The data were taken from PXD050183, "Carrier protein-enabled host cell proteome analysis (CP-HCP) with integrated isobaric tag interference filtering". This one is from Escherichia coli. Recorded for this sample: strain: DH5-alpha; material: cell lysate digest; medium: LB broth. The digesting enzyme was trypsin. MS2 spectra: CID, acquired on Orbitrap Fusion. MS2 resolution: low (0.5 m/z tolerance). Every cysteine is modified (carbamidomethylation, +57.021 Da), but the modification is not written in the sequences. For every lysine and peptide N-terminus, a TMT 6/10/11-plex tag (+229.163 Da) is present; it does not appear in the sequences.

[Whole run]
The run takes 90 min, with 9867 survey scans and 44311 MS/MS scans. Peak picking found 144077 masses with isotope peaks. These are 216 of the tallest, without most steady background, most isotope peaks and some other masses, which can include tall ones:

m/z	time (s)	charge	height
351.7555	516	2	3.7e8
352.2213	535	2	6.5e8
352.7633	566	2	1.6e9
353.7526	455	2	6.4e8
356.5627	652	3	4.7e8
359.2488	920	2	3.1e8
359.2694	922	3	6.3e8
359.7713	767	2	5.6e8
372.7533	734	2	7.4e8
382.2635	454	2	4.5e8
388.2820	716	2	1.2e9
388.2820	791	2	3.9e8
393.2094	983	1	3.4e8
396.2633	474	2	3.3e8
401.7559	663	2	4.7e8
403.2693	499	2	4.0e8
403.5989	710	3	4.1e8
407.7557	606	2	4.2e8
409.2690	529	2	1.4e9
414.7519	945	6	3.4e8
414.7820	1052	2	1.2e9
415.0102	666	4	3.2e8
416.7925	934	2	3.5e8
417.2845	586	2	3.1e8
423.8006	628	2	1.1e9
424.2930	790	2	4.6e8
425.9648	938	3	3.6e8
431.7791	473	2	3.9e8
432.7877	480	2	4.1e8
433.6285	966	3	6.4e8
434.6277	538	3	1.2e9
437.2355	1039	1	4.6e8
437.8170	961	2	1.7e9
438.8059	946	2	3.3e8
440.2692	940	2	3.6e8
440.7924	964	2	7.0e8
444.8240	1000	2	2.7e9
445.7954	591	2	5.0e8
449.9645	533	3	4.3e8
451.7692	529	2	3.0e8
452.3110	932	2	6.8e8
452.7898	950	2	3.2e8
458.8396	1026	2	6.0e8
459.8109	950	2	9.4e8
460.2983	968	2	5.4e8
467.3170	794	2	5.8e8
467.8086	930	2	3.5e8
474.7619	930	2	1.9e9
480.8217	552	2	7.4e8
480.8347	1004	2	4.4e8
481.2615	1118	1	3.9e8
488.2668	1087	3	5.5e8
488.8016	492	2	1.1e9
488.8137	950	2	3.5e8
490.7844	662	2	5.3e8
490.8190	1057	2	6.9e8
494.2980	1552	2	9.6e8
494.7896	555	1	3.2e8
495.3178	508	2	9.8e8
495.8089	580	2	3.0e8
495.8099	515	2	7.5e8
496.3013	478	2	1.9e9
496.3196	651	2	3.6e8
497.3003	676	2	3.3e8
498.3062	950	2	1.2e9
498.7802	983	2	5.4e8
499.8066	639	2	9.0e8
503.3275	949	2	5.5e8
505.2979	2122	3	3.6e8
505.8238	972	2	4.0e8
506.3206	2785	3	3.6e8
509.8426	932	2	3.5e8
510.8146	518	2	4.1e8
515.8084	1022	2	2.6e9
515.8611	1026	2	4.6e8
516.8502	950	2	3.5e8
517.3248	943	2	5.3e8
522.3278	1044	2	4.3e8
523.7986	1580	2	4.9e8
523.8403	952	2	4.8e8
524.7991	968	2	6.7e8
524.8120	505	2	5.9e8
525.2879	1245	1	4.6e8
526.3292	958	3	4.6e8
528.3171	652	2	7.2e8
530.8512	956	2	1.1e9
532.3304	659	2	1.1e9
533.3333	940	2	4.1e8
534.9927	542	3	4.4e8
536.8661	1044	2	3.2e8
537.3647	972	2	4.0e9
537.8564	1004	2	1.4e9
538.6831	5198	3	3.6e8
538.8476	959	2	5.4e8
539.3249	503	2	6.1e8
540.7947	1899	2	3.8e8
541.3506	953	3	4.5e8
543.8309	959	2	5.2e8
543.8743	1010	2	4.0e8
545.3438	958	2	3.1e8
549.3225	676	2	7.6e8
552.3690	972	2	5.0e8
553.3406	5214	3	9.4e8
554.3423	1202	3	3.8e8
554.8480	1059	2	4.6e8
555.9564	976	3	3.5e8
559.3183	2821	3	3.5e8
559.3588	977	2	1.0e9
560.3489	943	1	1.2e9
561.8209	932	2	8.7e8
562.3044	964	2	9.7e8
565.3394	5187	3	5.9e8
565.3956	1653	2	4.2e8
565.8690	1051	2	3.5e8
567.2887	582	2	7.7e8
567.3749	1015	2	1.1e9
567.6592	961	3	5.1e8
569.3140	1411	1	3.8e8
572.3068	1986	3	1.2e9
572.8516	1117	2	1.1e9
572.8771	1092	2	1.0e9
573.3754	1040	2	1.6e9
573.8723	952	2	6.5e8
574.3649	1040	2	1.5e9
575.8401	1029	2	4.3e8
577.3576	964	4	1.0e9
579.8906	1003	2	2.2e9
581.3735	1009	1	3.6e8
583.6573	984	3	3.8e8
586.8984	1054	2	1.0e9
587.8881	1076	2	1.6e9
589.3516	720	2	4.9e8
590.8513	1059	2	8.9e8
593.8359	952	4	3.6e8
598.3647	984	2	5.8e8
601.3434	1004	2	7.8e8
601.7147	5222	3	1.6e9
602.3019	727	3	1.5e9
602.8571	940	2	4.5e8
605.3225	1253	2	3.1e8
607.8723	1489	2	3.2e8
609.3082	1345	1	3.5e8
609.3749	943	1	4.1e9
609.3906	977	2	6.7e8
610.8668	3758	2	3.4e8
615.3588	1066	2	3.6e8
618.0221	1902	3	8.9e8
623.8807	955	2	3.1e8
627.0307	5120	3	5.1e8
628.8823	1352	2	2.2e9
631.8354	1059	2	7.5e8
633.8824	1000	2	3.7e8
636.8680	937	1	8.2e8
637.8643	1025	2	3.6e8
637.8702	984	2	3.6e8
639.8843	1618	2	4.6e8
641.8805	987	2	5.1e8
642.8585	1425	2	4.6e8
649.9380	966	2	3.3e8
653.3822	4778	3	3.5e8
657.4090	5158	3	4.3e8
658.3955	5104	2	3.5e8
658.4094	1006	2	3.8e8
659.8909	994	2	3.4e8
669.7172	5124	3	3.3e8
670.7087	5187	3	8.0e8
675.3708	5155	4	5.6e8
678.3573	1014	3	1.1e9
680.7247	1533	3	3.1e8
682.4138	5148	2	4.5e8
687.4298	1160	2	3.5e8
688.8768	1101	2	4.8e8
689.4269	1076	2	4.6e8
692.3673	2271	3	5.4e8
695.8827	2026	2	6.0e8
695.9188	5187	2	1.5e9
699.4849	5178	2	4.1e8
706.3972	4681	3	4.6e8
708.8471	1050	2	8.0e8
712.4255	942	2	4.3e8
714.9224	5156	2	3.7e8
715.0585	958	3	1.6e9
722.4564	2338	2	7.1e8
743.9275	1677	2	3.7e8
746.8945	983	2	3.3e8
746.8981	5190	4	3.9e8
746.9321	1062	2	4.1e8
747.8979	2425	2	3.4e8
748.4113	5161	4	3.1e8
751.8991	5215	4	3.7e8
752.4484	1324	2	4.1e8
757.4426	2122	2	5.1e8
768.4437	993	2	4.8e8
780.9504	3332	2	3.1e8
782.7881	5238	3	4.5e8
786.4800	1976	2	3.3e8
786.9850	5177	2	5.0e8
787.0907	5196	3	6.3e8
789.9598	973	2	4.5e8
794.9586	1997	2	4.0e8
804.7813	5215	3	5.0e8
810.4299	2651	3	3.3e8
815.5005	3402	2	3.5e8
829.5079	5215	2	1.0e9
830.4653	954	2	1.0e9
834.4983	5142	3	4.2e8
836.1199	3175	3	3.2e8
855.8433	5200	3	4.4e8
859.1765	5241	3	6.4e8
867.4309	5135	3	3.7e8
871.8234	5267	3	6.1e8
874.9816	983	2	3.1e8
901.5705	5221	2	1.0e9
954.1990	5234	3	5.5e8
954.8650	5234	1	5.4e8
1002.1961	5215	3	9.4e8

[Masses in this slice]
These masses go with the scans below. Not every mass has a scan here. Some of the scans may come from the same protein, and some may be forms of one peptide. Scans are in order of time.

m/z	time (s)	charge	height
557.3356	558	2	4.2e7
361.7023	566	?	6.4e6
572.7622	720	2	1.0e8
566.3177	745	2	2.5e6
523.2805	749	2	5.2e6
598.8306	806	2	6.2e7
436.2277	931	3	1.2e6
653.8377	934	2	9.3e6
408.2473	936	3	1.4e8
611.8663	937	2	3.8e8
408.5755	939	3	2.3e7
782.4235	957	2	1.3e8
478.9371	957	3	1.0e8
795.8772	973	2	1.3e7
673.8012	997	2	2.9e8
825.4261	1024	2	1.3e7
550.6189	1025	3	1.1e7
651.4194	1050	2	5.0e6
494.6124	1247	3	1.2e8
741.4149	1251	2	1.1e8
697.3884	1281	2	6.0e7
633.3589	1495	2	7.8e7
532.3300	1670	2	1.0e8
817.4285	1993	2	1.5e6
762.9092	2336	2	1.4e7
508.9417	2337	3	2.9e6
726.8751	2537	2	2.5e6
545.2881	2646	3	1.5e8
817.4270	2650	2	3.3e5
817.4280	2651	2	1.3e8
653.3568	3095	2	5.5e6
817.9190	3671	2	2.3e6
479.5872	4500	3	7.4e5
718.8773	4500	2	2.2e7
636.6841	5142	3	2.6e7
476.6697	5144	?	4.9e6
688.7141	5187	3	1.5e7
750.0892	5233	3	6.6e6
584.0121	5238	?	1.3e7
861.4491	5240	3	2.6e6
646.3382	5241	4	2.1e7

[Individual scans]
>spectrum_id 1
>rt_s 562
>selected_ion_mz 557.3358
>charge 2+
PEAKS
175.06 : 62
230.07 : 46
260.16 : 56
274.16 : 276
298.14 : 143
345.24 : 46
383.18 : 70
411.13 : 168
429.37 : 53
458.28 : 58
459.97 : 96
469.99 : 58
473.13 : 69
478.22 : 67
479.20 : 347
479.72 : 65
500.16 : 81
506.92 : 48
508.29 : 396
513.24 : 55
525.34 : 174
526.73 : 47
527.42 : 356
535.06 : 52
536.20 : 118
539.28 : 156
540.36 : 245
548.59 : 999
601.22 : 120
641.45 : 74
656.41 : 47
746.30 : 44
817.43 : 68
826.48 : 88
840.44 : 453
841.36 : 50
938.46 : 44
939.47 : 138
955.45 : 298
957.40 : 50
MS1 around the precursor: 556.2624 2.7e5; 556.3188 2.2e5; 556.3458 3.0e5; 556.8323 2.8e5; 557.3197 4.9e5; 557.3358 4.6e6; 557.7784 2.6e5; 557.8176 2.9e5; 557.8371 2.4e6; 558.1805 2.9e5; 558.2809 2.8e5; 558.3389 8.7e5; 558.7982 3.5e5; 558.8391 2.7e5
Peptide: VERPEVR
Match probability: 0.75
Source protein: Glycerol kinase (glpK, P0A6F4), if the peptide is right
Fragment annotation:
175.06 → y1
274.16 → y2
458.28 → b2
500.16 → y4
548.59 → parent-H2O++
656.41 → y5
840.44 → b5
841.36 → b5 13C
939.47 → b6

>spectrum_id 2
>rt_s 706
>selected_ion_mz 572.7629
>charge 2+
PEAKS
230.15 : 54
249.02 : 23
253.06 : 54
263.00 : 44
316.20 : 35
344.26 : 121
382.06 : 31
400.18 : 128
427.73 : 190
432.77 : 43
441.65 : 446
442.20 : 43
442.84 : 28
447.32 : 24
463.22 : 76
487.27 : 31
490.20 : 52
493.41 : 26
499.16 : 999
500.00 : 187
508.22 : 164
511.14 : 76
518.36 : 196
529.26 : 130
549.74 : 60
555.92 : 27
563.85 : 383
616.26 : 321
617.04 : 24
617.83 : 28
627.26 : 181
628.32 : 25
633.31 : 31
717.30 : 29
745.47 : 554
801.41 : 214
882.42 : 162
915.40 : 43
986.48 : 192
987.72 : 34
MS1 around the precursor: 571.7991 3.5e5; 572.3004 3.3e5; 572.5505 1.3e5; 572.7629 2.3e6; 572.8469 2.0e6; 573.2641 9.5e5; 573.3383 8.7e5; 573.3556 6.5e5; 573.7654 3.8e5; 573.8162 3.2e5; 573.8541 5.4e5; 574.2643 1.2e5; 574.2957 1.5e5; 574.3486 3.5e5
Peptide: AWEEHDE
Match probability: 0.98
Source protein: Glycerol kinase (glpK, P0A6F4)
Fragment annotation:
263.00 → y2
382.06 → y3-H2O
400.18 → y3
441.65 → b5++
487.27 → b2
499.16 → b6++
511.14 → y4-H2O
529.26 → y4
563.85 → parent-H2O++
616.26 → b3
717.30 → a4
745.47 → b4
882.42 → b5

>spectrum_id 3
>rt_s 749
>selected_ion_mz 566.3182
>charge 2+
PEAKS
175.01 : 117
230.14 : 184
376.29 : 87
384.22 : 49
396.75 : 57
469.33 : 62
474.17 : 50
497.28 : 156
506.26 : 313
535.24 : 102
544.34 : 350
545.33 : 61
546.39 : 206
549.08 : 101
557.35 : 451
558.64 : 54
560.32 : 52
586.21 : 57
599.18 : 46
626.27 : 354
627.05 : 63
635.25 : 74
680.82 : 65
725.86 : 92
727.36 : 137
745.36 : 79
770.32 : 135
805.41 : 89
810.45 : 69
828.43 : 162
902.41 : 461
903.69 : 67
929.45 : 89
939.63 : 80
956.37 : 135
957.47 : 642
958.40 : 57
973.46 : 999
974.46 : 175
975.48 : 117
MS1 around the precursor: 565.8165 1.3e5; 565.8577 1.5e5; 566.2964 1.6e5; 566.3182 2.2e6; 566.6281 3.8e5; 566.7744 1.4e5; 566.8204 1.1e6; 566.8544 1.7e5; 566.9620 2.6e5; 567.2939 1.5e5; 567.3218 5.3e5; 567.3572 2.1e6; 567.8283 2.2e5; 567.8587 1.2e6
Peptide: PGIETTER
Match probability: 0.99
Source protein: Glycerol kinase (glpK, P0A6F4)
Fragment annotation:
175.01 → y1
384.22 → b2
469.33 → a3
497.28 → b3
506.26 → y4
557.35 → parent-H2O++
626.27 → b4
635.25 → y5
727.36 → b5
805.41 → y7
810.45 → b6-H2O
828.43 → b6
929.45 → a7
957.47 → b7
958.40 → b7 13C

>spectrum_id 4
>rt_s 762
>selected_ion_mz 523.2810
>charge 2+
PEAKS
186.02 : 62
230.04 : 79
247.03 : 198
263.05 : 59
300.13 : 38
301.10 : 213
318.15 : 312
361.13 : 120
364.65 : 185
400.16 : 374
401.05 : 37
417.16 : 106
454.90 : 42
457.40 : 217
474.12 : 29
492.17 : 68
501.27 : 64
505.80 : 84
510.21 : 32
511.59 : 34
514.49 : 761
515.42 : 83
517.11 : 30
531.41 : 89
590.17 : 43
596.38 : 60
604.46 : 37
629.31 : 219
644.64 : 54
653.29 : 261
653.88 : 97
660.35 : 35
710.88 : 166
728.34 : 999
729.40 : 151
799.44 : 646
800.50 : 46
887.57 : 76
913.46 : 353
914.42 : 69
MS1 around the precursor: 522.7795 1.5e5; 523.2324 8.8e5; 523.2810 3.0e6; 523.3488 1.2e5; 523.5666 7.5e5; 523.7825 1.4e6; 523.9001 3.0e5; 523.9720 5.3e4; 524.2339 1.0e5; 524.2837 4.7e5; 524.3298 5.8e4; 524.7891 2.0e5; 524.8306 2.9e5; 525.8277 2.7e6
Peptide: VDGGAVANN
Match probability: 0.99
Source protein: Glycerol kinase (glpK, P0A6F4)
Fragment annotation:
230.04 → y2-NH3
247.03 → y2
300.13 → y3-H2O
301.10 → y3-NH3 or a1
318.15 → y3
400.16 → y4-NH3
401.05 → y4-NH3 13C
417.16 → y4
501.27 → b3
514.49 → parent-H2O++
629.31 → b5
728.34 → b6
729.40 → b6 13C
799.44 → b7
800.50 → b7 13C
913.46 → b8
914.42 → b8 13C

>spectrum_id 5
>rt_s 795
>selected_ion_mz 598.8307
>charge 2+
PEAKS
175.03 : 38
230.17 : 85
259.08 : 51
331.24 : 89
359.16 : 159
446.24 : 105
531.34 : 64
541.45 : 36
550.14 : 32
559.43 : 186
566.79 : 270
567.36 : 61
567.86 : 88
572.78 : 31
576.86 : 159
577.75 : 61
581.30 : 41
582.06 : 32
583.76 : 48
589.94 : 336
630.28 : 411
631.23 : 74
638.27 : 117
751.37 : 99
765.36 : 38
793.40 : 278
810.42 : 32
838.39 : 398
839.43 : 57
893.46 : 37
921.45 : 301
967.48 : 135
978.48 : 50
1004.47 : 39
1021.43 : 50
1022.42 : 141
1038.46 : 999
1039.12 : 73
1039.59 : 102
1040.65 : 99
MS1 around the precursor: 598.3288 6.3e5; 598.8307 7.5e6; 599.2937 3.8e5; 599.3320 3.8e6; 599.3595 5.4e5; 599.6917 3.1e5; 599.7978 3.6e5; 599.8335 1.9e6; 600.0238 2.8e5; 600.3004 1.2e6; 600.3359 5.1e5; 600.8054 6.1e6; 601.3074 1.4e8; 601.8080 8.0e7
Peptide: ESIAYQTR
Match probability: 0.99
Source protein: Glycerol kinase (glpK, P0A6F4)
Fragment annotation:
175.03 → y1
259.08 → y2-NH3
331.24 → a1
359.16 → b1
446.24 → b2
531.34 → a3
550.14 → y4-NH3
559.43 → b3
567.36 → y4
589.94 → parent-H2O++
630.28 → b4
631.23 → b4 13C
638.27 → y5
751.37 → y6
765.36 → a5
793.40 → b5
838.39 → y7
839.43 → y7 13C
893.46 → a6
921.45 → b6
1004.47 → b7-H2O
1022.42 → b7

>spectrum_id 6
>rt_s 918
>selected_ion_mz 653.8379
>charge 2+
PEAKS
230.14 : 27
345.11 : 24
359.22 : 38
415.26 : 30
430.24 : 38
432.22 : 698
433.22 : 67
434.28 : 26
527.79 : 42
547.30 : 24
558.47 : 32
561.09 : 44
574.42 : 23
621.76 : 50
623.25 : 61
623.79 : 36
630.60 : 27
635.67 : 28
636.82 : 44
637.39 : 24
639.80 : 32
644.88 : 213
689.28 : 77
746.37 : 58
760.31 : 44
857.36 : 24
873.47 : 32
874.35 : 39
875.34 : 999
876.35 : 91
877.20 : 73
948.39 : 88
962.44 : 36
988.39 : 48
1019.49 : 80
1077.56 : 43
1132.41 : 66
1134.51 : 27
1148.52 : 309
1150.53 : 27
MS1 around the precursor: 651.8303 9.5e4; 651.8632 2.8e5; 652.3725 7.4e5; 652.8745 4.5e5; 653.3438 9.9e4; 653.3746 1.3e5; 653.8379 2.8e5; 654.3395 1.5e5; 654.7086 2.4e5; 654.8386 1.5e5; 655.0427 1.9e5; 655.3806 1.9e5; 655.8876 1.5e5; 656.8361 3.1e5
Peptide: EAMQADSGIR
Match probability: 0.99
Source protein: Glycerol kinase (glpK, P0A6F4)
Fragment annotation:
345.11 → y3
359.22 → b1
415.26 → y4-NH3
430.24 → b2
432.22 → y4
433.22 → y4 13C
547.30 → y5
561.09 → b3
644.88 → parent-H2O++
689.28 → b4
746.37 → y7
760.31 → b5
857.36 → b6-H2O
875.34 → b6
876.35 → b6 13C
948.39 → y9
962.44 → b7
1019.49 → b8
1132.41 → b9

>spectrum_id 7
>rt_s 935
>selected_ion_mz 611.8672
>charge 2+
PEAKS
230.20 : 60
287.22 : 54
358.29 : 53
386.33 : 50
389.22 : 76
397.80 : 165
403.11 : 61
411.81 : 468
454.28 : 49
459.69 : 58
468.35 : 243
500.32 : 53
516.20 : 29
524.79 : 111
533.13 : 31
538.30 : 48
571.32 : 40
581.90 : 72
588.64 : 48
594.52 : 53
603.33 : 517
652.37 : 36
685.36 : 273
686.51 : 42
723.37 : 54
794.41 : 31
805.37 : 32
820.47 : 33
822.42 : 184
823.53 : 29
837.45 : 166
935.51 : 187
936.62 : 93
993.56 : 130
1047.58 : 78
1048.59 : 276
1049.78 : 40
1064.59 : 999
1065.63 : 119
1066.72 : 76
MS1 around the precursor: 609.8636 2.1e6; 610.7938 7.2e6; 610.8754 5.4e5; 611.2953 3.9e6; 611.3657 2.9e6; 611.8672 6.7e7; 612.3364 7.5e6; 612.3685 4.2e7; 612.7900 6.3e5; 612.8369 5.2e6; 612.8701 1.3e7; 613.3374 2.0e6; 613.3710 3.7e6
Peptide: GVNANHIIR
Match probability: 0.99
Source protein: Glycerol kinase (glpK, P0A6F4)
Fragment annotation:
287.22 → b1
358.29 → a2
386.33 → b2
411.81 → b6++
468.35 → b7++
500.32 → b3
524.79 → b8++
538.30 → y4
571.32 → b4
603.33 → parent-H2O++
652.37 → y5
685.36 → b5
686.51 → b5 13C
723.37 → y6
794.41 → a6
805.37 → b6-NH3
820.47 → y7-NH3
822.42 → b6
823.53 → b6 13C
837.45 → y7
935.51 → b7
1048.59 → b8
1049.78 → b8 13C

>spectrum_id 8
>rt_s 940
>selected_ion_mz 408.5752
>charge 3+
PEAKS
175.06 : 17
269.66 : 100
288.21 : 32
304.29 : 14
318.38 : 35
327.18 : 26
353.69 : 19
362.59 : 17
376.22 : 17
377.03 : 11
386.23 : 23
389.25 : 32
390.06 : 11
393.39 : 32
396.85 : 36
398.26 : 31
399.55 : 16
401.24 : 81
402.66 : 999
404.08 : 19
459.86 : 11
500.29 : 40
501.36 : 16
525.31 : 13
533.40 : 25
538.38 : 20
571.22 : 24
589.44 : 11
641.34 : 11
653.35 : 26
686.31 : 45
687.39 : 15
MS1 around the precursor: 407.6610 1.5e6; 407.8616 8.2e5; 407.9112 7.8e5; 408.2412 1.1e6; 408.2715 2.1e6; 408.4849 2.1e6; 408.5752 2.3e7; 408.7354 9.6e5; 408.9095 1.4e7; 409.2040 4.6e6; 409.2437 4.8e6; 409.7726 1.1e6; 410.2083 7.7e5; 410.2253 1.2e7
Against scan 7, the neutral mass is about 0.98 Da heavier. Shared peaks include that scan's b2, b3 and b4.
Peptide: GVNAN[+0.9840]HIIR
Match probability: 0.99
Source protein: Glycerol kinase (glpK, P0A6F4)
Fragment annotation:
269.66 → y4++
288.21 → y2
327.18 → y5++
386.23 → b2
401.24 → y3
402.66 → parent-H2O+++
500.29 → b3
501.36 → b3 13C
571.22 → b4
653.35 → y5
686.31 → b5
687.39 → b5 13C

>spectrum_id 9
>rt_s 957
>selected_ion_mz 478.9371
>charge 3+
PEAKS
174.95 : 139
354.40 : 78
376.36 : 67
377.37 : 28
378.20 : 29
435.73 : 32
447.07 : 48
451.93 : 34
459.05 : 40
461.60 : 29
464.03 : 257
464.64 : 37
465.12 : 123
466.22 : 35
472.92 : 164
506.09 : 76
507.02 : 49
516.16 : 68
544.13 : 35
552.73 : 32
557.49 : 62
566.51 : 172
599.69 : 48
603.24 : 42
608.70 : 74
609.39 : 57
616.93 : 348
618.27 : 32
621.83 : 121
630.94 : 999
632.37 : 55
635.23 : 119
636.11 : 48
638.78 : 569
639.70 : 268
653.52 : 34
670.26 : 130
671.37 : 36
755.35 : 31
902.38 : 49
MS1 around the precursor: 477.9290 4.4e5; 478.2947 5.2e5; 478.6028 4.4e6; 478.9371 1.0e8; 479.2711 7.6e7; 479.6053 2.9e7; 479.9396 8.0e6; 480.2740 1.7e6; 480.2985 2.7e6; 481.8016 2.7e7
Compared with scan 3, this peptide measures about 303.17 Da heavier. Shared peaks include that scan's y1, y4 and y5.
Peptide: FRPGIETTER
Match probability: 0.99
Source protein: Glycerol kinase (glpK, P0A6F4)
Fragment annotation:
174.95 → y1
451.93 → y8++
472.92 → parent-H2O+++
506.09 → y4
566.51 → b8++
621.83 → b9-H2O++
630.94 → b9++
635.23 → y5
636.11 → y5 13C
670.26 → b4-NH3
671.37 → b4-NH3 13C
902.38 → y8

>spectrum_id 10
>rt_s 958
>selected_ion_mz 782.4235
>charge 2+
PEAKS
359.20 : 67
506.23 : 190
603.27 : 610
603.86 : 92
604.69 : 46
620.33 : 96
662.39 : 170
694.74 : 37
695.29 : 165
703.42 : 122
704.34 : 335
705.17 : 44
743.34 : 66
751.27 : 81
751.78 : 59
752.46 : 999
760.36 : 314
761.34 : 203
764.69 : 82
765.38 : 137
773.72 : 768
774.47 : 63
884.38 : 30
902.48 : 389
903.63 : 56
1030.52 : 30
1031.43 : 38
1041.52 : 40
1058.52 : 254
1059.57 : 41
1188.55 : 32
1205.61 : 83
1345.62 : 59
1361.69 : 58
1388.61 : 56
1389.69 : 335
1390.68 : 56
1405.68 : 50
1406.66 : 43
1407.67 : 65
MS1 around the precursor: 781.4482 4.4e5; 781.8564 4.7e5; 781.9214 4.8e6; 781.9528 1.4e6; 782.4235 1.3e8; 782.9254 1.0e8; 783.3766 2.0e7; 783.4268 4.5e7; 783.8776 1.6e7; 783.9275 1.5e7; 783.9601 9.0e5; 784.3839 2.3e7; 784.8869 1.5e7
Peptide: EFRPGIETTER
Match probability: 0.98
Source protein: Glycerol kinase (glpK, P0A6F4)
Fragment annotation:
359.20 → b1
506.23 → y4 or b2
603.27 → y10++
662.39 → b3
695.29 → b10++
773.72 → parent-H2O++
884.38 → y8-H2O
902.48 → y8
903.63 → y8 13C
1030.52 → a7
1058.52 → y9 or b7
1188.55 → y10-NH3
1205.61 → y10
1361.69 → a10
1389.69 → b10
1390.68 → b10 13C

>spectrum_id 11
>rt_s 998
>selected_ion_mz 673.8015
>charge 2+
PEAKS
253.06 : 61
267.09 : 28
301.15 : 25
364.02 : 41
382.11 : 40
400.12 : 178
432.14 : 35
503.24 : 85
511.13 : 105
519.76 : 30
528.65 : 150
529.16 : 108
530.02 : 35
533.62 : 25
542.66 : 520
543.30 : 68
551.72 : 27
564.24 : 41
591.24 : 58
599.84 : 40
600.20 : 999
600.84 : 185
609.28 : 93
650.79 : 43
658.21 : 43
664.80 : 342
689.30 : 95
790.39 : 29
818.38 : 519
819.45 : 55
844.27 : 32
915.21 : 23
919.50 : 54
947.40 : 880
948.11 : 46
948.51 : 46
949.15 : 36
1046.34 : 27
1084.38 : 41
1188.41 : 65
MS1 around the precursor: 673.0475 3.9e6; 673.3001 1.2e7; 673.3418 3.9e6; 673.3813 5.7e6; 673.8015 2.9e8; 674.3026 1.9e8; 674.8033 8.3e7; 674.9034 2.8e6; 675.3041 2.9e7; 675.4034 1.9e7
Relative to scan 2, the neutral mass is about 202.08 Da heavier. Recurring here: scan 2's y3 and y4. Shifted by that mass, divided by the ion's charge: that scan's b2 to 689.30 (b4 here), b3 to 818.38 (b5 here), b4 to 947.40 (b6 here), b5 to 1084.38 (b7 here), b5++ to 542.66 (b7++ here).
Peptide: AMAWEEHDE
Match probability: 0.99
Source protein: Glycerol kinase (glpK, P0A6F4)
Fragment annotation:
301.15 → b1
382.11 → y3-H2O
400.12 → y3
432.14 → b2
503.24 → b3
511.13 → y4-H2O
529.16 → y4
530.02 → y4 13C
542.66 → b7++
600.20 → b8++
658.21 → y5
664.80 → parent-H2O++
689.30 → b4
790.39 → a5
818.38 → b5
819.45 → b5 13C
844.27 → y6
915.21 → y7
919.50 → a6
947.40 → b6
1046.34 → y8
1084.38 → b7

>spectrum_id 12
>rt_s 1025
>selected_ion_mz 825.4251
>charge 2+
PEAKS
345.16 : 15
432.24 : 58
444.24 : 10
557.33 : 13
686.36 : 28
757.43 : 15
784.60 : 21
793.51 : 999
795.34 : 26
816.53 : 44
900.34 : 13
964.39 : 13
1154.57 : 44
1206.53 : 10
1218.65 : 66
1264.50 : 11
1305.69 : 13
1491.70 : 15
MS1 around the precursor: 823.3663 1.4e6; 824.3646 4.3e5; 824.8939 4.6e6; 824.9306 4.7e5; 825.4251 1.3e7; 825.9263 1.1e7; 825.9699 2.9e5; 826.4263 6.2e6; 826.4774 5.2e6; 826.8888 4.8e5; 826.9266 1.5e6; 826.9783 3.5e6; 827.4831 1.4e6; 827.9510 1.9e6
Peptide: DVLEAM[+15.9949]QADSGIR
Match probability: 0.99
Source protein: Glycerol kinase (glpK, P0A6F4)
Fragment annotation:
432.24 → y4
444.24 → b2
557.33 → b3
686.36 → b4
757.43 → b5
816.53 → parent-H2O++
964.39 → y9
1206.53 → y11
1218.65 → b9

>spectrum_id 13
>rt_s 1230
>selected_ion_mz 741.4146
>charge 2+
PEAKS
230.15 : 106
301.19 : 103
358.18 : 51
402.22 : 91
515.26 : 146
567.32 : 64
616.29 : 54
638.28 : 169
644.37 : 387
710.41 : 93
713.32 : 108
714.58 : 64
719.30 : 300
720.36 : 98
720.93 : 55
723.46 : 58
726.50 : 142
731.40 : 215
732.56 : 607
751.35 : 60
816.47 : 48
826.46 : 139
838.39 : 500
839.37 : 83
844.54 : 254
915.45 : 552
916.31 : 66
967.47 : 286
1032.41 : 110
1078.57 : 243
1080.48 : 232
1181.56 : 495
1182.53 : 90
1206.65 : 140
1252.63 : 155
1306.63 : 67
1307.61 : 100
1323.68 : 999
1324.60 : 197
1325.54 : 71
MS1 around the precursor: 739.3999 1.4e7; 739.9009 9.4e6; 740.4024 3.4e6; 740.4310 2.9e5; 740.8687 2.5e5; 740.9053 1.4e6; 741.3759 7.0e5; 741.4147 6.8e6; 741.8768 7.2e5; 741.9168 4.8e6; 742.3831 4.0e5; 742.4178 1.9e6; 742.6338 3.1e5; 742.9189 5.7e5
Compared with scan 5, the neutral mass is about 285.17 Da heavier. Shared peaks include scan 5's y4, y5, y6 and y7. Shifted by that mass: that scan's b1 to 644.37 (b4 here), b2 to 731.40 (b5 here), b3 to 844.54 (b6 here), b4 to 915.45 (b7 here), b5 to 1078.57 (b8 here).
Peptide: ATLESIAYQTR
Match probability: 0.99
Source protein: Glycerol kinase (glpK, P0A6F4)
Fragment annotation:
301.19 → b1
402.22 → b2
515.26 → b3
567.32 → y4
616.29 → a4
638.28 → y5
644.37 → b4
713.32 → b5-H2O
731.40 → b5
732.56 → parent-H2O++
751.35 → y6
816.47 → a6
826.46 → b6-H2O
838.39 → y7
839.37 → y7 13C
844.54 → b6
915.45 → b7
916.31 → b7 13C
967.47 → y8
1078.57 → b8
1080.48 → y9
1181.56 → y10
1182.53 → y10 13C
1206.65 → b9
1307.61 → b10

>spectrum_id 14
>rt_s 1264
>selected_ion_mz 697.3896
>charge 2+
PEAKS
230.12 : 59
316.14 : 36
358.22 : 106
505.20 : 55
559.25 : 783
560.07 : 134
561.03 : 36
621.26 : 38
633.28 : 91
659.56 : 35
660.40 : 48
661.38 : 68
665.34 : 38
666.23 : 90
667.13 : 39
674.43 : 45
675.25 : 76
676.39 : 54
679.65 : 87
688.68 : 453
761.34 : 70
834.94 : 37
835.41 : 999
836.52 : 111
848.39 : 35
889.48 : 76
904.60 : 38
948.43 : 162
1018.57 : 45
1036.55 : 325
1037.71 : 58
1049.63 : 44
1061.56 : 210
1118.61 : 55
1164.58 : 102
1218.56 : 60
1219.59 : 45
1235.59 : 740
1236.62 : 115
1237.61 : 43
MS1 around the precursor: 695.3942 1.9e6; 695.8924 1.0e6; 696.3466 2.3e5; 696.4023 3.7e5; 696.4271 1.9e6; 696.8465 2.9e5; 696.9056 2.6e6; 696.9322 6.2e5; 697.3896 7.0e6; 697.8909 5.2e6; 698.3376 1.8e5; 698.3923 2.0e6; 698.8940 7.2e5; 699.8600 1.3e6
Peptide: QFQSDILGTR
Match probability: 0.99
Source protein: Glycerol kinase (glpK, P0A6F4)
Fragment annotation:
316.14 → y3-NH3
358.22 → b1
505.20 → b2
559.25 → y5
560.07 → y5 13C
633.28 → b3
674.43 → y6
688.68 → parent-H2O++
761.34 → y7
835.41 → b5
836.52 → b5 13C
889.48 → y8
948.43 → b6
1018.57 → y9-H2O
1036.55 → y9
1037.71 → y9 13C
1061.56 → b7
1118.61 → b8
1219.59 → b9

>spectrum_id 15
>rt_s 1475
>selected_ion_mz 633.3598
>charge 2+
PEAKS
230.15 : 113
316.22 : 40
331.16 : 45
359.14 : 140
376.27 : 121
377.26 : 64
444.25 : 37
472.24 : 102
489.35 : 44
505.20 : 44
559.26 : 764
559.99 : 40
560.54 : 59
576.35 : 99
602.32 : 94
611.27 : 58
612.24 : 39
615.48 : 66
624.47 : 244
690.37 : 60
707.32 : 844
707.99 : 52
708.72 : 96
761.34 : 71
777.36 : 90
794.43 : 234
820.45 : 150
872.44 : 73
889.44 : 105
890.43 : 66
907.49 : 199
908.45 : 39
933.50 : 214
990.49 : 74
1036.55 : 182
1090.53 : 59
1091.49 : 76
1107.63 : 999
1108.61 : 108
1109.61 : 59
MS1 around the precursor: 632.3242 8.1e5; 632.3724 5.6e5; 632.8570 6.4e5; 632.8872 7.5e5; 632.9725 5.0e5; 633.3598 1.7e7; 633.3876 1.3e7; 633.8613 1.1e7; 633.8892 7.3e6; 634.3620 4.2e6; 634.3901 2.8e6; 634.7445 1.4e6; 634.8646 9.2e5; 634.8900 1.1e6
Against scan 14, the neutral mass is about 128.06 Da lighter. The peaks in common include scan 14's y5, y7 and y8. Moved by the same mass: scan 14's b3 to 505.20 (b2 here), b5 to 707.32 (b4 here), b6 to 820.45 (b5 here), b7 to 933.50 (b6 here), b8 to 990.49 (b7 here).
Peptide: FQSDILGTR
Match probability: 0.99
Source protein: Glycerol kinase (glpK, P0A6F4)
Fragment annotation:
316.22 → y3-NH3
505.20 → b2
559.26 → y5
624.47 → parent-H2O++
690.37 → b4-NH3
707.32 → b4
761.34 → y7
820.45 → b5
872.44 → y8-NH3
889.44 → y8
890.43 → y8 13C
933.50 → b6
990.49 → b7
1091.49 → b8

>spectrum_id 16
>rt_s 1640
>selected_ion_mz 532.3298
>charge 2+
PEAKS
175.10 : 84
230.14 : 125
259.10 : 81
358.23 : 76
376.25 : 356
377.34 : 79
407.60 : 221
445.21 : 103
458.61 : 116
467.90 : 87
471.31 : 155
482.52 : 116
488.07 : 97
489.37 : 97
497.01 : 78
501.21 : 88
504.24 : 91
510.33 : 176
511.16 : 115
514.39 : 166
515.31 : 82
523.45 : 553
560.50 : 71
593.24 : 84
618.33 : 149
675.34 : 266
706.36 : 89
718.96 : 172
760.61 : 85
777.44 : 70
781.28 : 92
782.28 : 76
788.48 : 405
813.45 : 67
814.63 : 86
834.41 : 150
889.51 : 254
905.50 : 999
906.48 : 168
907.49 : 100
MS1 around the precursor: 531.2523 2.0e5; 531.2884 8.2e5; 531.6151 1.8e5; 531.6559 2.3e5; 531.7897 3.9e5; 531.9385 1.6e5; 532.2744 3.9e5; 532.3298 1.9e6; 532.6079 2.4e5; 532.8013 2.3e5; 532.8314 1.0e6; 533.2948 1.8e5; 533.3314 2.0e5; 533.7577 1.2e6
Peptide: GAIFGLTR
Match probability: 0.99
Source protein: Glycerol kinase (glpK, P0A6F4)
Fragment annotation:
175.10 → y1
259.10 → a1 or y2-NH3
358.23 → b2
471.31 → b3
523.45 → parent-H2O++
593.24 → y5
618.33 → b4
675.34 → b5
706.36 → y6
777.44 → y7
788.48 → b6
889.51 → b7

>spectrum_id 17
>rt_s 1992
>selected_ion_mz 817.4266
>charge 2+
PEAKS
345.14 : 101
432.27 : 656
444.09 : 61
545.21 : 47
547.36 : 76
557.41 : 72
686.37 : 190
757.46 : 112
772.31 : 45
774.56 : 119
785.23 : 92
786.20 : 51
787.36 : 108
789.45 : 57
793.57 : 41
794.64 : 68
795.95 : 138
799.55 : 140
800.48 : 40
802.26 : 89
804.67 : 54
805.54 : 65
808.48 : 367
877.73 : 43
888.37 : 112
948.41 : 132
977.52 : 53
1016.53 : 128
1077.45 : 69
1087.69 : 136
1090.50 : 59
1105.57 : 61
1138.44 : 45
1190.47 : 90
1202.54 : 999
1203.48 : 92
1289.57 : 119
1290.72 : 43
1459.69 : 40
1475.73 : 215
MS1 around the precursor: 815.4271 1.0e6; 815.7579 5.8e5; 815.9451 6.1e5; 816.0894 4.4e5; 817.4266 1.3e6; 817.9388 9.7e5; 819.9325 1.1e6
Relative to scan 12, this peptide measures about 16.00 Da lighter. The peaks in common include scan 12's b2, b3, b4, b5 and y4. Moved by the same mass: that scan's b9 to 1202.54, y9 to 948.41, y11 to 1190.47.
Peptide: DVLEAMQADSGIR
Match probability: 0.99
Source protein: Glycerol kinase (glpK, P0A6F4)
Fragment annotation:
345.14 → y3 or b1
432.27 → y4
444.09 → b2
547.36 → y5
557.41 → b3
686.37 → b4
757.46 → b5
808.48 → parent-H2O++
888.37 → b6
948.41 → y9
1016.53 → b7
1077.45 → y10
1087.69 → b8
1190.47 → y11
1202.54 → b9
1203.48 → b9 13C
1289.57 → y12 or b10
1459.69 → b12

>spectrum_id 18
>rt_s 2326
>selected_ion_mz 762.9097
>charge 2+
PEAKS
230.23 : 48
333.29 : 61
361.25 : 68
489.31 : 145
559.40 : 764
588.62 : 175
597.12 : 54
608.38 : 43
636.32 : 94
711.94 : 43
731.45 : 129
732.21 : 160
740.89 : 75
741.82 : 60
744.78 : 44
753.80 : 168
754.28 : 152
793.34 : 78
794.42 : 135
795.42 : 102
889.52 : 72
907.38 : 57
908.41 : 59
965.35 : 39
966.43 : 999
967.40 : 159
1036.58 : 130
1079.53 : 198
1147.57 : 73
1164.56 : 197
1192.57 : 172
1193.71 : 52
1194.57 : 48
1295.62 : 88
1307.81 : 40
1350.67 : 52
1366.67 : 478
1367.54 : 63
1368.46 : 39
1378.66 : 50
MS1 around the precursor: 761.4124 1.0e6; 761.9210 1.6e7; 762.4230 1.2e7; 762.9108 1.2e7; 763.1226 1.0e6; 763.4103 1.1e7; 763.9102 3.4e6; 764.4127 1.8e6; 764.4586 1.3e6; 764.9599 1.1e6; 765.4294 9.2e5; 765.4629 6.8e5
Compared with scan 14, this peptide measures about 131.04 Da heavier. The peaks in common include scan 14's y5, y8 and y9. Shifted by that mass: that scan's b1 to 489.31 (b2 here), b2 to 636.32 (b3 here), b5 to 966.43 (b6 here), b6 to 1079.53 (b7 here), b7 to 1192.57 (b8 here).
Peptide: MQFQSDILGTR
Match probability: 0.99
Source protein: Glycerol kinase (glpK, P0A6F4)
Fragment annotation:
361.25 → b1
489.31 → b2
559.40 → y5
608.38 → a3
636.32 → b3
753.80 → parent-H2O++
889.52 → y8
966.43 → b6
967.40 → b6 13C
1036.58 → y9
1079.53 → b7
1147.57 → y10-NH3
1164.56 → y10
1192.57 → b8
1193.71 → b8 13C
1350.67 → b10

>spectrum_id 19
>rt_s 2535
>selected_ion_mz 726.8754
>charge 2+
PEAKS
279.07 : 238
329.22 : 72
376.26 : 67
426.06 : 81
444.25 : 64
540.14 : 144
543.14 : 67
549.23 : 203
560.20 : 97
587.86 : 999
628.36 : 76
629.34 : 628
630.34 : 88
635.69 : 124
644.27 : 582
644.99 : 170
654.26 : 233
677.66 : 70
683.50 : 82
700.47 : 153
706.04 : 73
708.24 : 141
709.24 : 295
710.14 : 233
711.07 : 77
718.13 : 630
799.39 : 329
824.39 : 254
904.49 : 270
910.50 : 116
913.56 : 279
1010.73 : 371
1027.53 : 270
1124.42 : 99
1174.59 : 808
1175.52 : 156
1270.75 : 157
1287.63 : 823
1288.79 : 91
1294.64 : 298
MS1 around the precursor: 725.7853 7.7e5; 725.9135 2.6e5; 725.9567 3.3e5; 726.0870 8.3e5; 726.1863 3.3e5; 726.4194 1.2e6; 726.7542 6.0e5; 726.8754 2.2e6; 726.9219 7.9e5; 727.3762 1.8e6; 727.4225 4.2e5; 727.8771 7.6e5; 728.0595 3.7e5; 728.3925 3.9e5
Compared with scan 4, the neutral mass is about 407.19 Da heavier. Shared peaks include that scan's b5, b7 and b8. Shifted by that mass: that scan's y2 to 654.26 (y5 here), y4 to 824.39 (y7 here).
Peptide: VDGGAVANNFLM[+15.9949]
Match probability: 0.99
Source protein: Glycerol kinase (glpK, P0A6F4)
Fragment annotation:
279.07 → y2
329.22 → b1
426.06 → y3
444.25 → b2
540.14 → y4
629.34 → b5
630.34 → b5 13C
654.26 → y5
708.24 → y6-NH3
718.13 → parent-H2O++
799.39 → b7
824.39 → y7
913.56 → b8
1027.53 → b9
1124.42 → y11
1174.59 → b10
1175.52 → b10 13C
1287.63 → b11
1288.79 → b11 13C

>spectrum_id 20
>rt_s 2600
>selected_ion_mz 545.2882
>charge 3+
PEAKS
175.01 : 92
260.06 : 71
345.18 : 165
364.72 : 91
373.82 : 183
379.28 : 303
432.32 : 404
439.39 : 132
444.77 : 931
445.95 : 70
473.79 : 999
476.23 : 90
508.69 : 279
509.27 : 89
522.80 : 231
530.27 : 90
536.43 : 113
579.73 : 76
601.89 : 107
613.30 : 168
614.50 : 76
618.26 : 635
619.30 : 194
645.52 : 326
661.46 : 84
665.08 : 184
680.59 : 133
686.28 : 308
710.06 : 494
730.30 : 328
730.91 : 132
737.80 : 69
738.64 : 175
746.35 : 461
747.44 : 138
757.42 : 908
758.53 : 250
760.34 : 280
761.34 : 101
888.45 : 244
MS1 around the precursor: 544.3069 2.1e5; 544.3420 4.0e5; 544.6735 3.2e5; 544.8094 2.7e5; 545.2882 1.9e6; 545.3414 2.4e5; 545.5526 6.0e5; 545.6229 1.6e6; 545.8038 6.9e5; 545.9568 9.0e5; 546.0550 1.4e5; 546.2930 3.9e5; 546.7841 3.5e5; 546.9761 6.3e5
Same neutral mass as scan 17, at another charge, but 10 min later. Recurring here: that scan's b4, b5, b6 and y4.
Peptide: DVLEAMQADSGIR
Match probability: 0.99
Source protein: Glycerol kinase (glpK, P0A6F4)
Fragment annotation:
175.01 → y1
345.18 → y3 or b1
364.72 → y7-H2O++
373.82 → y7++
379.28 → b5++
432.32 → y4
439.39 → y8++
444.77 → b6++
508.69 → b7++
530.27 → y5-NH3 or y10-H2O++
601.89 → b9++
618.26 → y6
619.30 → y6 13C
645.52 → y12++ or b10++
686.28 → b4
730.30 → b12++
746.35 → y7
747.44 → y7 13C
757.42 → b5
758.53 → b5 13C
888.45 → b6

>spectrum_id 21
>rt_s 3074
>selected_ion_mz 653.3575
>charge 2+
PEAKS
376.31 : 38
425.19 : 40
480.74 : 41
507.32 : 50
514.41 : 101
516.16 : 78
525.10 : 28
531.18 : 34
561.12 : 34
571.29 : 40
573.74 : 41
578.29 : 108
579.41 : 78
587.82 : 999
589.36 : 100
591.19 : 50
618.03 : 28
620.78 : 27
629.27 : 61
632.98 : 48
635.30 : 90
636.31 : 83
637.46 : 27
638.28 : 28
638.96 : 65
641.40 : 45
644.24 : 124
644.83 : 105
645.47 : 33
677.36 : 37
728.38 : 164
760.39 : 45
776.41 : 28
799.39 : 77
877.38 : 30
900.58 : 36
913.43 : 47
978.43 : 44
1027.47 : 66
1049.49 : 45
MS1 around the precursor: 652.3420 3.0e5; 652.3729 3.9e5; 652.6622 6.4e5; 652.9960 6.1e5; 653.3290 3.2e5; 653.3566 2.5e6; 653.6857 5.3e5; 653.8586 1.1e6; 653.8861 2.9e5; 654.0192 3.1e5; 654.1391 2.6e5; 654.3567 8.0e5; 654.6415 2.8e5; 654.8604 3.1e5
Compared with scan 4, this peptide measures about 260.15 Da heavier. Recurring here: scan 4's b5, b6, b7 and b8. Shifted by that mass: that scan's y2 to 507.32 (y4 here), y3 to 578.29 (y5 here), y4 to 677.36 (y6 here).
Peptide: VDGGAVANNFL
Match probability: 0.99
Source protein: Glycerol kinase (glpK, P0A6F4)
Fragment annotation:
507.32 → y4
561.12 → y5-NH3
578.29 → y5
629.27 → b5
644.24 → parent-H2O++
677.36 → y6
728.38 → b6
799.39 → b7
913.43 → b8
1027.47 → b9

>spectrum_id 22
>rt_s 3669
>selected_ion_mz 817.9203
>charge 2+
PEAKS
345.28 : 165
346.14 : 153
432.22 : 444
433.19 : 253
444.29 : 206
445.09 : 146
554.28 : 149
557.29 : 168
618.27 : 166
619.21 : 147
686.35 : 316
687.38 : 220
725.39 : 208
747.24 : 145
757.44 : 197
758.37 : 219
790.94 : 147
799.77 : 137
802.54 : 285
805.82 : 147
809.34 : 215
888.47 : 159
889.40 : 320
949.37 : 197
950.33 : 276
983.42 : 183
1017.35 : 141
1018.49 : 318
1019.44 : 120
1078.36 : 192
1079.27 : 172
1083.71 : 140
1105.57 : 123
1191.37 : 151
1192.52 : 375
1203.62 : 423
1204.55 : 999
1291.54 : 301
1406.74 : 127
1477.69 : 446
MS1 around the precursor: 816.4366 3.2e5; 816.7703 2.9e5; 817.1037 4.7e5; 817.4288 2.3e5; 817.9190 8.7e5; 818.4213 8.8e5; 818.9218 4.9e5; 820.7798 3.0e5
Compared with scan 20, the neutral mass is about 0.98 Da heavier. Shared peaks include that scan's b4, b5, b6, y4 and y6.
Peptide: DVLEAMQ[+0.9840]ADSGIR
Match probability: 0.98
Source protein: Glycerol kinase (glpK, P0A6F4)
Fragment annotation:
345.28 → y3 or b1
432.22 → y4
444.29 → b2
557.29 → b3
618.27 → y6
686.35 → b4
747.24 → y7
757.44 → b5
888.47 → b6
949.37 → y9
1017.35 → b7
1078.36 → y10
1203.62 → b9

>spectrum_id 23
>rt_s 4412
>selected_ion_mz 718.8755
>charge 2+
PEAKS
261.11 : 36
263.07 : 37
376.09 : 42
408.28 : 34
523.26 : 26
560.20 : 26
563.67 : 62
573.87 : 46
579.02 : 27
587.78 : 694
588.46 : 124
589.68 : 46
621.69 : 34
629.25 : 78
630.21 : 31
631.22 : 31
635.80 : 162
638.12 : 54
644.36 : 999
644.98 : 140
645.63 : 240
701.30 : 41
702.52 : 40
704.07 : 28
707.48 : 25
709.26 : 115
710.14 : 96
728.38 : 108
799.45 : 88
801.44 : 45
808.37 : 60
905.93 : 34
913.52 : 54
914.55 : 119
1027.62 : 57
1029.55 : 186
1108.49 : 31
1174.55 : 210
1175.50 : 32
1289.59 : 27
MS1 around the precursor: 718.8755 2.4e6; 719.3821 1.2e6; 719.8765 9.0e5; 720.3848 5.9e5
Relative to scan 19, the neutral mass is about 16.00 Da lighter. The peaks in common include that scan's b5, b7, b8, b9 and b10. Moved by the same mass: that scan's y2 to 263.07, y5 to 638.12, y7 to 808.37, y11 to 1108.49.
Peptide: VDGGAVANNFLM
Match probability: 0.99
Source protein: Glycerol kinase (glpK, P0A6F4)
Fragment annotation:
263.07 → y2
629.25 → b5
630.21 → b5 13C
638.12 → y5
709.26 → y6
728.38 → b6
799.45 → b7
808.37 → y7
913.52 → b8
1027.62 → b9
1108.49 → y11
1174.55 → b10
1175.50 → b10 13C

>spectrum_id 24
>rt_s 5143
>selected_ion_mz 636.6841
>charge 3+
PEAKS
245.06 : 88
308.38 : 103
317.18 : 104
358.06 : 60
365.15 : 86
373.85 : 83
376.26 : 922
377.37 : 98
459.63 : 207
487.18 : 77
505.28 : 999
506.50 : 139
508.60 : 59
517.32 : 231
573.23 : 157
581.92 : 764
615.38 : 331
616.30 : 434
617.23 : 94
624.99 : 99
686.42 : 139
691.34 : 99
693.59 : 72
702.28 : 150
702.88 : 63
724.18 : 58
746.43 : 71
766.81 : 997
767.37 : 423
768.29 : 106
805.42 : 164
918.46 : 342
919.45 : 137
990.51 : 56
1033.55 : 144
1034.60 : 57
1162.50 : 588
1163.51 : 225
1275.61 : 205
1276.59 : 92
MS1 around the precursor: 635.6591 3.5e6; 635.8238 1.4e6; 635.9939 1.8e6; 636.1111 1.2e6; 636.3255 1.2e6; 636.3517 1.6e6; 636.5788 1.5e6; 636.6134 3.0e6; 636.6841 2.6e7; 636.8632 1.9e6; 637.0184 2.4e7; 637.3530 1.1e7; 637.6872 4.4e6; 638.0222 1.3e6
Peptide: FWQNLDELQEK
Match probability: 0.99
Source protein: Glycerol kinase (glpK, P0A6F4)
Fragment annotation:
317.18 → y3++
373.85 → y4++
376.26 → y1
377.37 → y1 13C
459.63 → b5++
505.28 → y2
517.32 → b6++
573.23 → b7-H2O++ or b7-NH3++
581.92 → b7++
615.38 → y3-H2O
616.30 → y3-NH3
617.23 → y3-NH3 13C
691.34 → b3
693.59 → b9-H2O++
702.28 → b9++
746.43 → y4
767.37 → b10++
805.42 → b4
918.46 → b5
919.45 → b5 13C
990.51 → y6
1033.55 → b6
1034.60 → b6 13C
1162.50 → b7
1163.51 → b7 13C
1275.61 → b8
1276.59 → b8 13C

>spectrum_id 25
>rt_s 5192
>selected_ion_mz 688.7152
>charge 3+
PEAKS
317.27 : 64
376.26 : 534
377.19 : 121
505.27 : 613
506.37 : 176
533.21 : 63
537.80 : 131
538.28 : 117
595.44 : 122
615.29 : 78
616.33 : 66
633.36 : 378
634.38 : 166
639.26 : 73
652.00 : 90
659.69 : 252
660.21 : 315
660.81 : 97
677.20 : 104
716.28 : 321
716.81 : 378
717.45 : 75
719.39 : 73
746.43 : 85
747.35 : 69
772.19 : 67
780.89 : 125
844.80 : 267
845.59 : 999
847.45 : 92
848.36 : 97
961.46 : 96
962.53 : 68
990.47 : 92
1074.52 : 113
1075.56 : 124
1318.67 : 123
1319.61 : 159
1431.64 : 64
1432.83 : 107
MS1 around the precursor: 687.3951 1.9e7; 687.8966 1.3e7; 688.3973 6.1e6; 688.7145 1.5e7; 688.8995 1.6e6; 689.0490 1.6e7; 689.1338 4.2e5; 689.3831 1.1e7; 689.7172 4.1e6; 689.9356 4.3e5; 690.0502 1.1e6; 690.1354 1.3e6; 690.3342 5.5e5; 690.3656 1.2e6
Compared with scan 24, this peptide measures about 156.09 Da heavier. Recurring here: that scan's y1, y2, y3++, y4 and y6. Shifted by that mass, divided by the ion's charge: scan 24's b3 to 847.45 (b5 here), b4 to 961.46 (b6 here), b5 to 1074.52 (b7 here), b5++ to 537.80 (b7++ here), b6++ to 595.44 (b8++ here).
Peptide: VGFWQNLDELQEK
Match probability: 0.99
Source protein: Glycerol kinase (glpK, P0A6F4)
Fragment annotation:
317.27 → y3++
376.26 → y1
377.19 → y1 13C
505.27 → y2
506.37 → y2 13C
533.21 → b3
537.80 → b7++
595.44 → b8++
615.29 → y3-H2O
633.36 → y3
634.38 → y3 13C
660.21 → b9++
716.81 → b10++
719.39 → b4
746.43 → y4
780.89 → b11++
844.80 → b12++
847.45 → b5
961.46 → b6
962.53 → b6 13C
990.47 → y6
1074.52 → b7
1318.67 → b9
1431.64 → b10

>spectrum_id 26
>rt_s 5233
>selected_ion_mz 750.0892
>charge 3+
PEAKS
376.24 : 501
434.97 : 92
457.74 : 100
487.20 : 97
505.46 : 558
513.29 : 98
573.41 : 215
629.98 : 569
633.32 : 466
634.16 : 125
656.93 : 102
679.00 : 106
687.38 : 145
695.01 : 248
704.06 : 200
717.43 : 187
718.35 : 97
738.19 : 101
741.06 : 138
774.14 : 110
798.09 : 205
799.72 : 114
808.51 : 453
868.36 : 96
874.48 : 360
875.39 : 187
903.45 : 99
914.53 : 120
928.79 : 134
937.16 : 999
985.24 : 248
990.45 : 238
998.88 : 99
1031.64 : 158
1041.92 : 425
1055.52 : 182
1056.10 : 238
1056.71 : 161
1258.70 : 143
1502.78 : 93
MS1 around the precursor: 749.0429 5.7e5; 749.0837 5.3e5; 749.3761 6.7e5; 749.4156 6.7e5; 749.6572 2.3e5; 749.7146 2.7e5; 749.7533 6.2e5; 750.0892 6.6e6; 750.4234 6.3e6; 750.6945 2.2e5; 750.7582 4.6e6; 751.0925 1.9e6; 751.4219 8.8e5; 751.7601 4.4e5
Relative to scan 25, this peptide measures about 184.12 Da heavier. Recurring here: scan 25's y1, y2, y3 and y6. Moved by the same mass, divided by the ion's charge: that scan's b3 to 717.43 (b5 here), b4 to 903.45 (b6 here), b5 to 1031.64 (b7 here), b7 to 1258.70 (b9 here), b7++ to 629.98 (b9++ here).
Peptide: LAVGFWQNLDELQEK
Match probability: 0.99
Source protein: Glycerol kinase (glpK, P0A6F4)
Fragment annotation:
376.24 → y1
505.46 → y2
513.29 → b3
573.41 → b8++
629.98 → b9++
633.32 → y3
634.16 → y3 13C
687.38 → b10++
717.43 → b5
718.35 → b5 13C
808.51 → b12++
868.36 → y12++
903.45 → b6
937.16 → b14++
990.45 → y6
1031.64 → b7
1258.70 → b9
1502.78 → b11

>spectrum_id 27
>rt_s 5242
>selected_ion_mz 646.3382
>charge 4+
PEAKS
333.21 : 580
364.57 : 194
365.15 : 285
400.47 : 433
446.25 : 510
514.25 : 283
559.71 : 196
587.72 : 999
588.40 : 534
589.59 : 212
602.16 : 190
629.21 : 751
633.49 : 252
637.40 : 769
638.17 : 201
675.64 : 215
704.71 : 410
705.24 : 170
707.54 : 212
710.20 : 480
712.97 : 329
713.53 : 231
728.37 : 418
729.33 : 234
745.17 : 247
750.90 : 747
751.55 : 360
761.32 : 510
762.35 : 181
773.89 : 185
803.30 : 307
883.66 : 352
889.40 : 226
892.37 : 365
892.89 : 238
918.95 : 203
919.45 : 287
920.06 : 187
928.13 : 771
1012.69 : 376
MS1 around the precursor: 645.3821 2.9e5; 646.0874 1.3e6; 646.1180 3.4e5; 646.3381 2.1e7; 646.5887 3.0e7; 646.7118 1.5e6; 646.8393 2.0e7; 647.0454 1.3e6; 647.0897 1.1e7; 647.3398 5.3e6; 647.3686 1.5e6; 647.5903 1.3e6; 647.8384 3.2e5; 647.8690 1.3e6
Peptide: VDGGAVANNFLMQFQSDILGTR
Match probability: 0.90
Source protein: Glycerol kinase (glpK, P0A6F4)
Fragment annotation:
333.21 → y3
446.25 → y4
514.25 → b9++
629.21 → b5
704.71 → y12++
710.20 → b12++
728.37 → b6
729.33 → b6 13C
761.32 → y7
762.35 → y7 13C
773.89 → b13++
889.40 → y8
892.37 → y15++
918.95 → y16-H2O++
928.13 → y16++
1012.69 → b17++

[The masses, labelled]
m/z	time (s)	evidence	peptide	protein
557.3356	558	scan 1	VERPEVR (uncertain)	glpK, if the peptide is right
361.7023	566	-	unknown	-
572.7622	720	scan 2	AWEEHDE	glpK
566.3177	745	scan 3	PGIETTER	glpK
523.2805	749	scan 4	VDGGAVANN	glpK
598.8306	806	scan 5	ESIAYQTR	glpK
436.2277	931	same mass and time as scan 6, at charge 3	EAMQADSGIR	glpK
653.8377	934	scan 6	EAMQADSGIR	glpK
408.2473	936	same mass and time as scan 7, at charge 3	GVNANHIIR	glpK
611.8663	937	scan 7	GVNANHIIR	glpK
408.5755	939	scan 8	GVNAN[+0.9840]HIIR	glpK
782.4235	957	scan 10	EFRPGIETTER	glpK
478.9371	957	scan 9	FRPGIETTER	glpK
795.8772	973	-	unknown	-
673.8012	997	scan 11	AMAWEEHDE	glpK
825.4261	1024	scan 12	DVLEAM[+15.9949]QADSGIR	glpK
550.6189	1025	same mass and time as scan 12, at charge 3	DVLEAM[+15.9949]QADSGIR	glpK
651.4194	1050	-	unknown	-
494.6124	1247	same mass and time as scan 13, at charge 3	ATLESIAYQTR	glpK
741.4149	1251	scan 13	ATLESIAYQTR	glpK
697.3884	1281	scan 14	QFQSDILGTR	glpK
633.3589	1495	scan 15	FQSDILGTR	glpK
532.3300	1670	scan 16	GAIFGLTR	glpK
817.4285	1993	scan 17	DVLEAMQADSGIR	glpK
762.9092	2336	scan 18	MQFQSDILGTR	glpK
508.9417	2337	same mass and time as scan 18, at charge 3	MQFQSDILGTR	glpK
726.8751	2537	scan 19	VDGGAVANNFLM[+15.9949]	glpK
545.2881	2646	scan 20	DVLEAMQADSGIR	glpK
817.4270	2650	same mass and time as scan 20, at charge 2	DVLEAMQADSGIR	glpK
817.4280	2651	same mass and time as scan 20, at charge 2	DVLEAMQADSGIR	glpK
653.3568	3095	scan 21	VDGGAVANNFL	glpK
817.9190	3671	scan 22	DVLEAMQ[+0.9840]ADSGIR	glpK
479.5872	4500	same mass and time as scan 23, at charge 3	VDGGAVANNFLM	glpK
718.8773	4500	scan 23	VDGGAVANNFLM	glpK
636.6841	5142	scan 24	FWQNLDELQEK	glpK
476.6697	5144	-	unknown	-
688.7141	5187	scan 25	VGFWQNLDELQEK	glpK
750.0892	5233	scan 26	LAVGFWQNLDELQEK	glpK
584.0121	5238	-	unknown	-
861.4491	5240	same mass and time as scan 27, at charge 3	VDGGAVANNFLMQFQSDILGTR	glpK
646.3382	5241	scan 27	VDGGAVANNFLMQFQSDILGTR	glpK

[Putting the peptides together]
- Scans 2, 3, 4, 5, 6, 7, 8, 9, 10, 11, 12, 13, 14, 15, 16, 17, 18, 19, 20, 21, 22, 23, 24, 25, 26 and 27: 21 peptides of Glycerol kinase (glpK, P0A6F4). These scans cover residues 363-403, 409-430, 450-464, 470-480 and 494-502 of its 502 residues. Scan 1 may belong here too.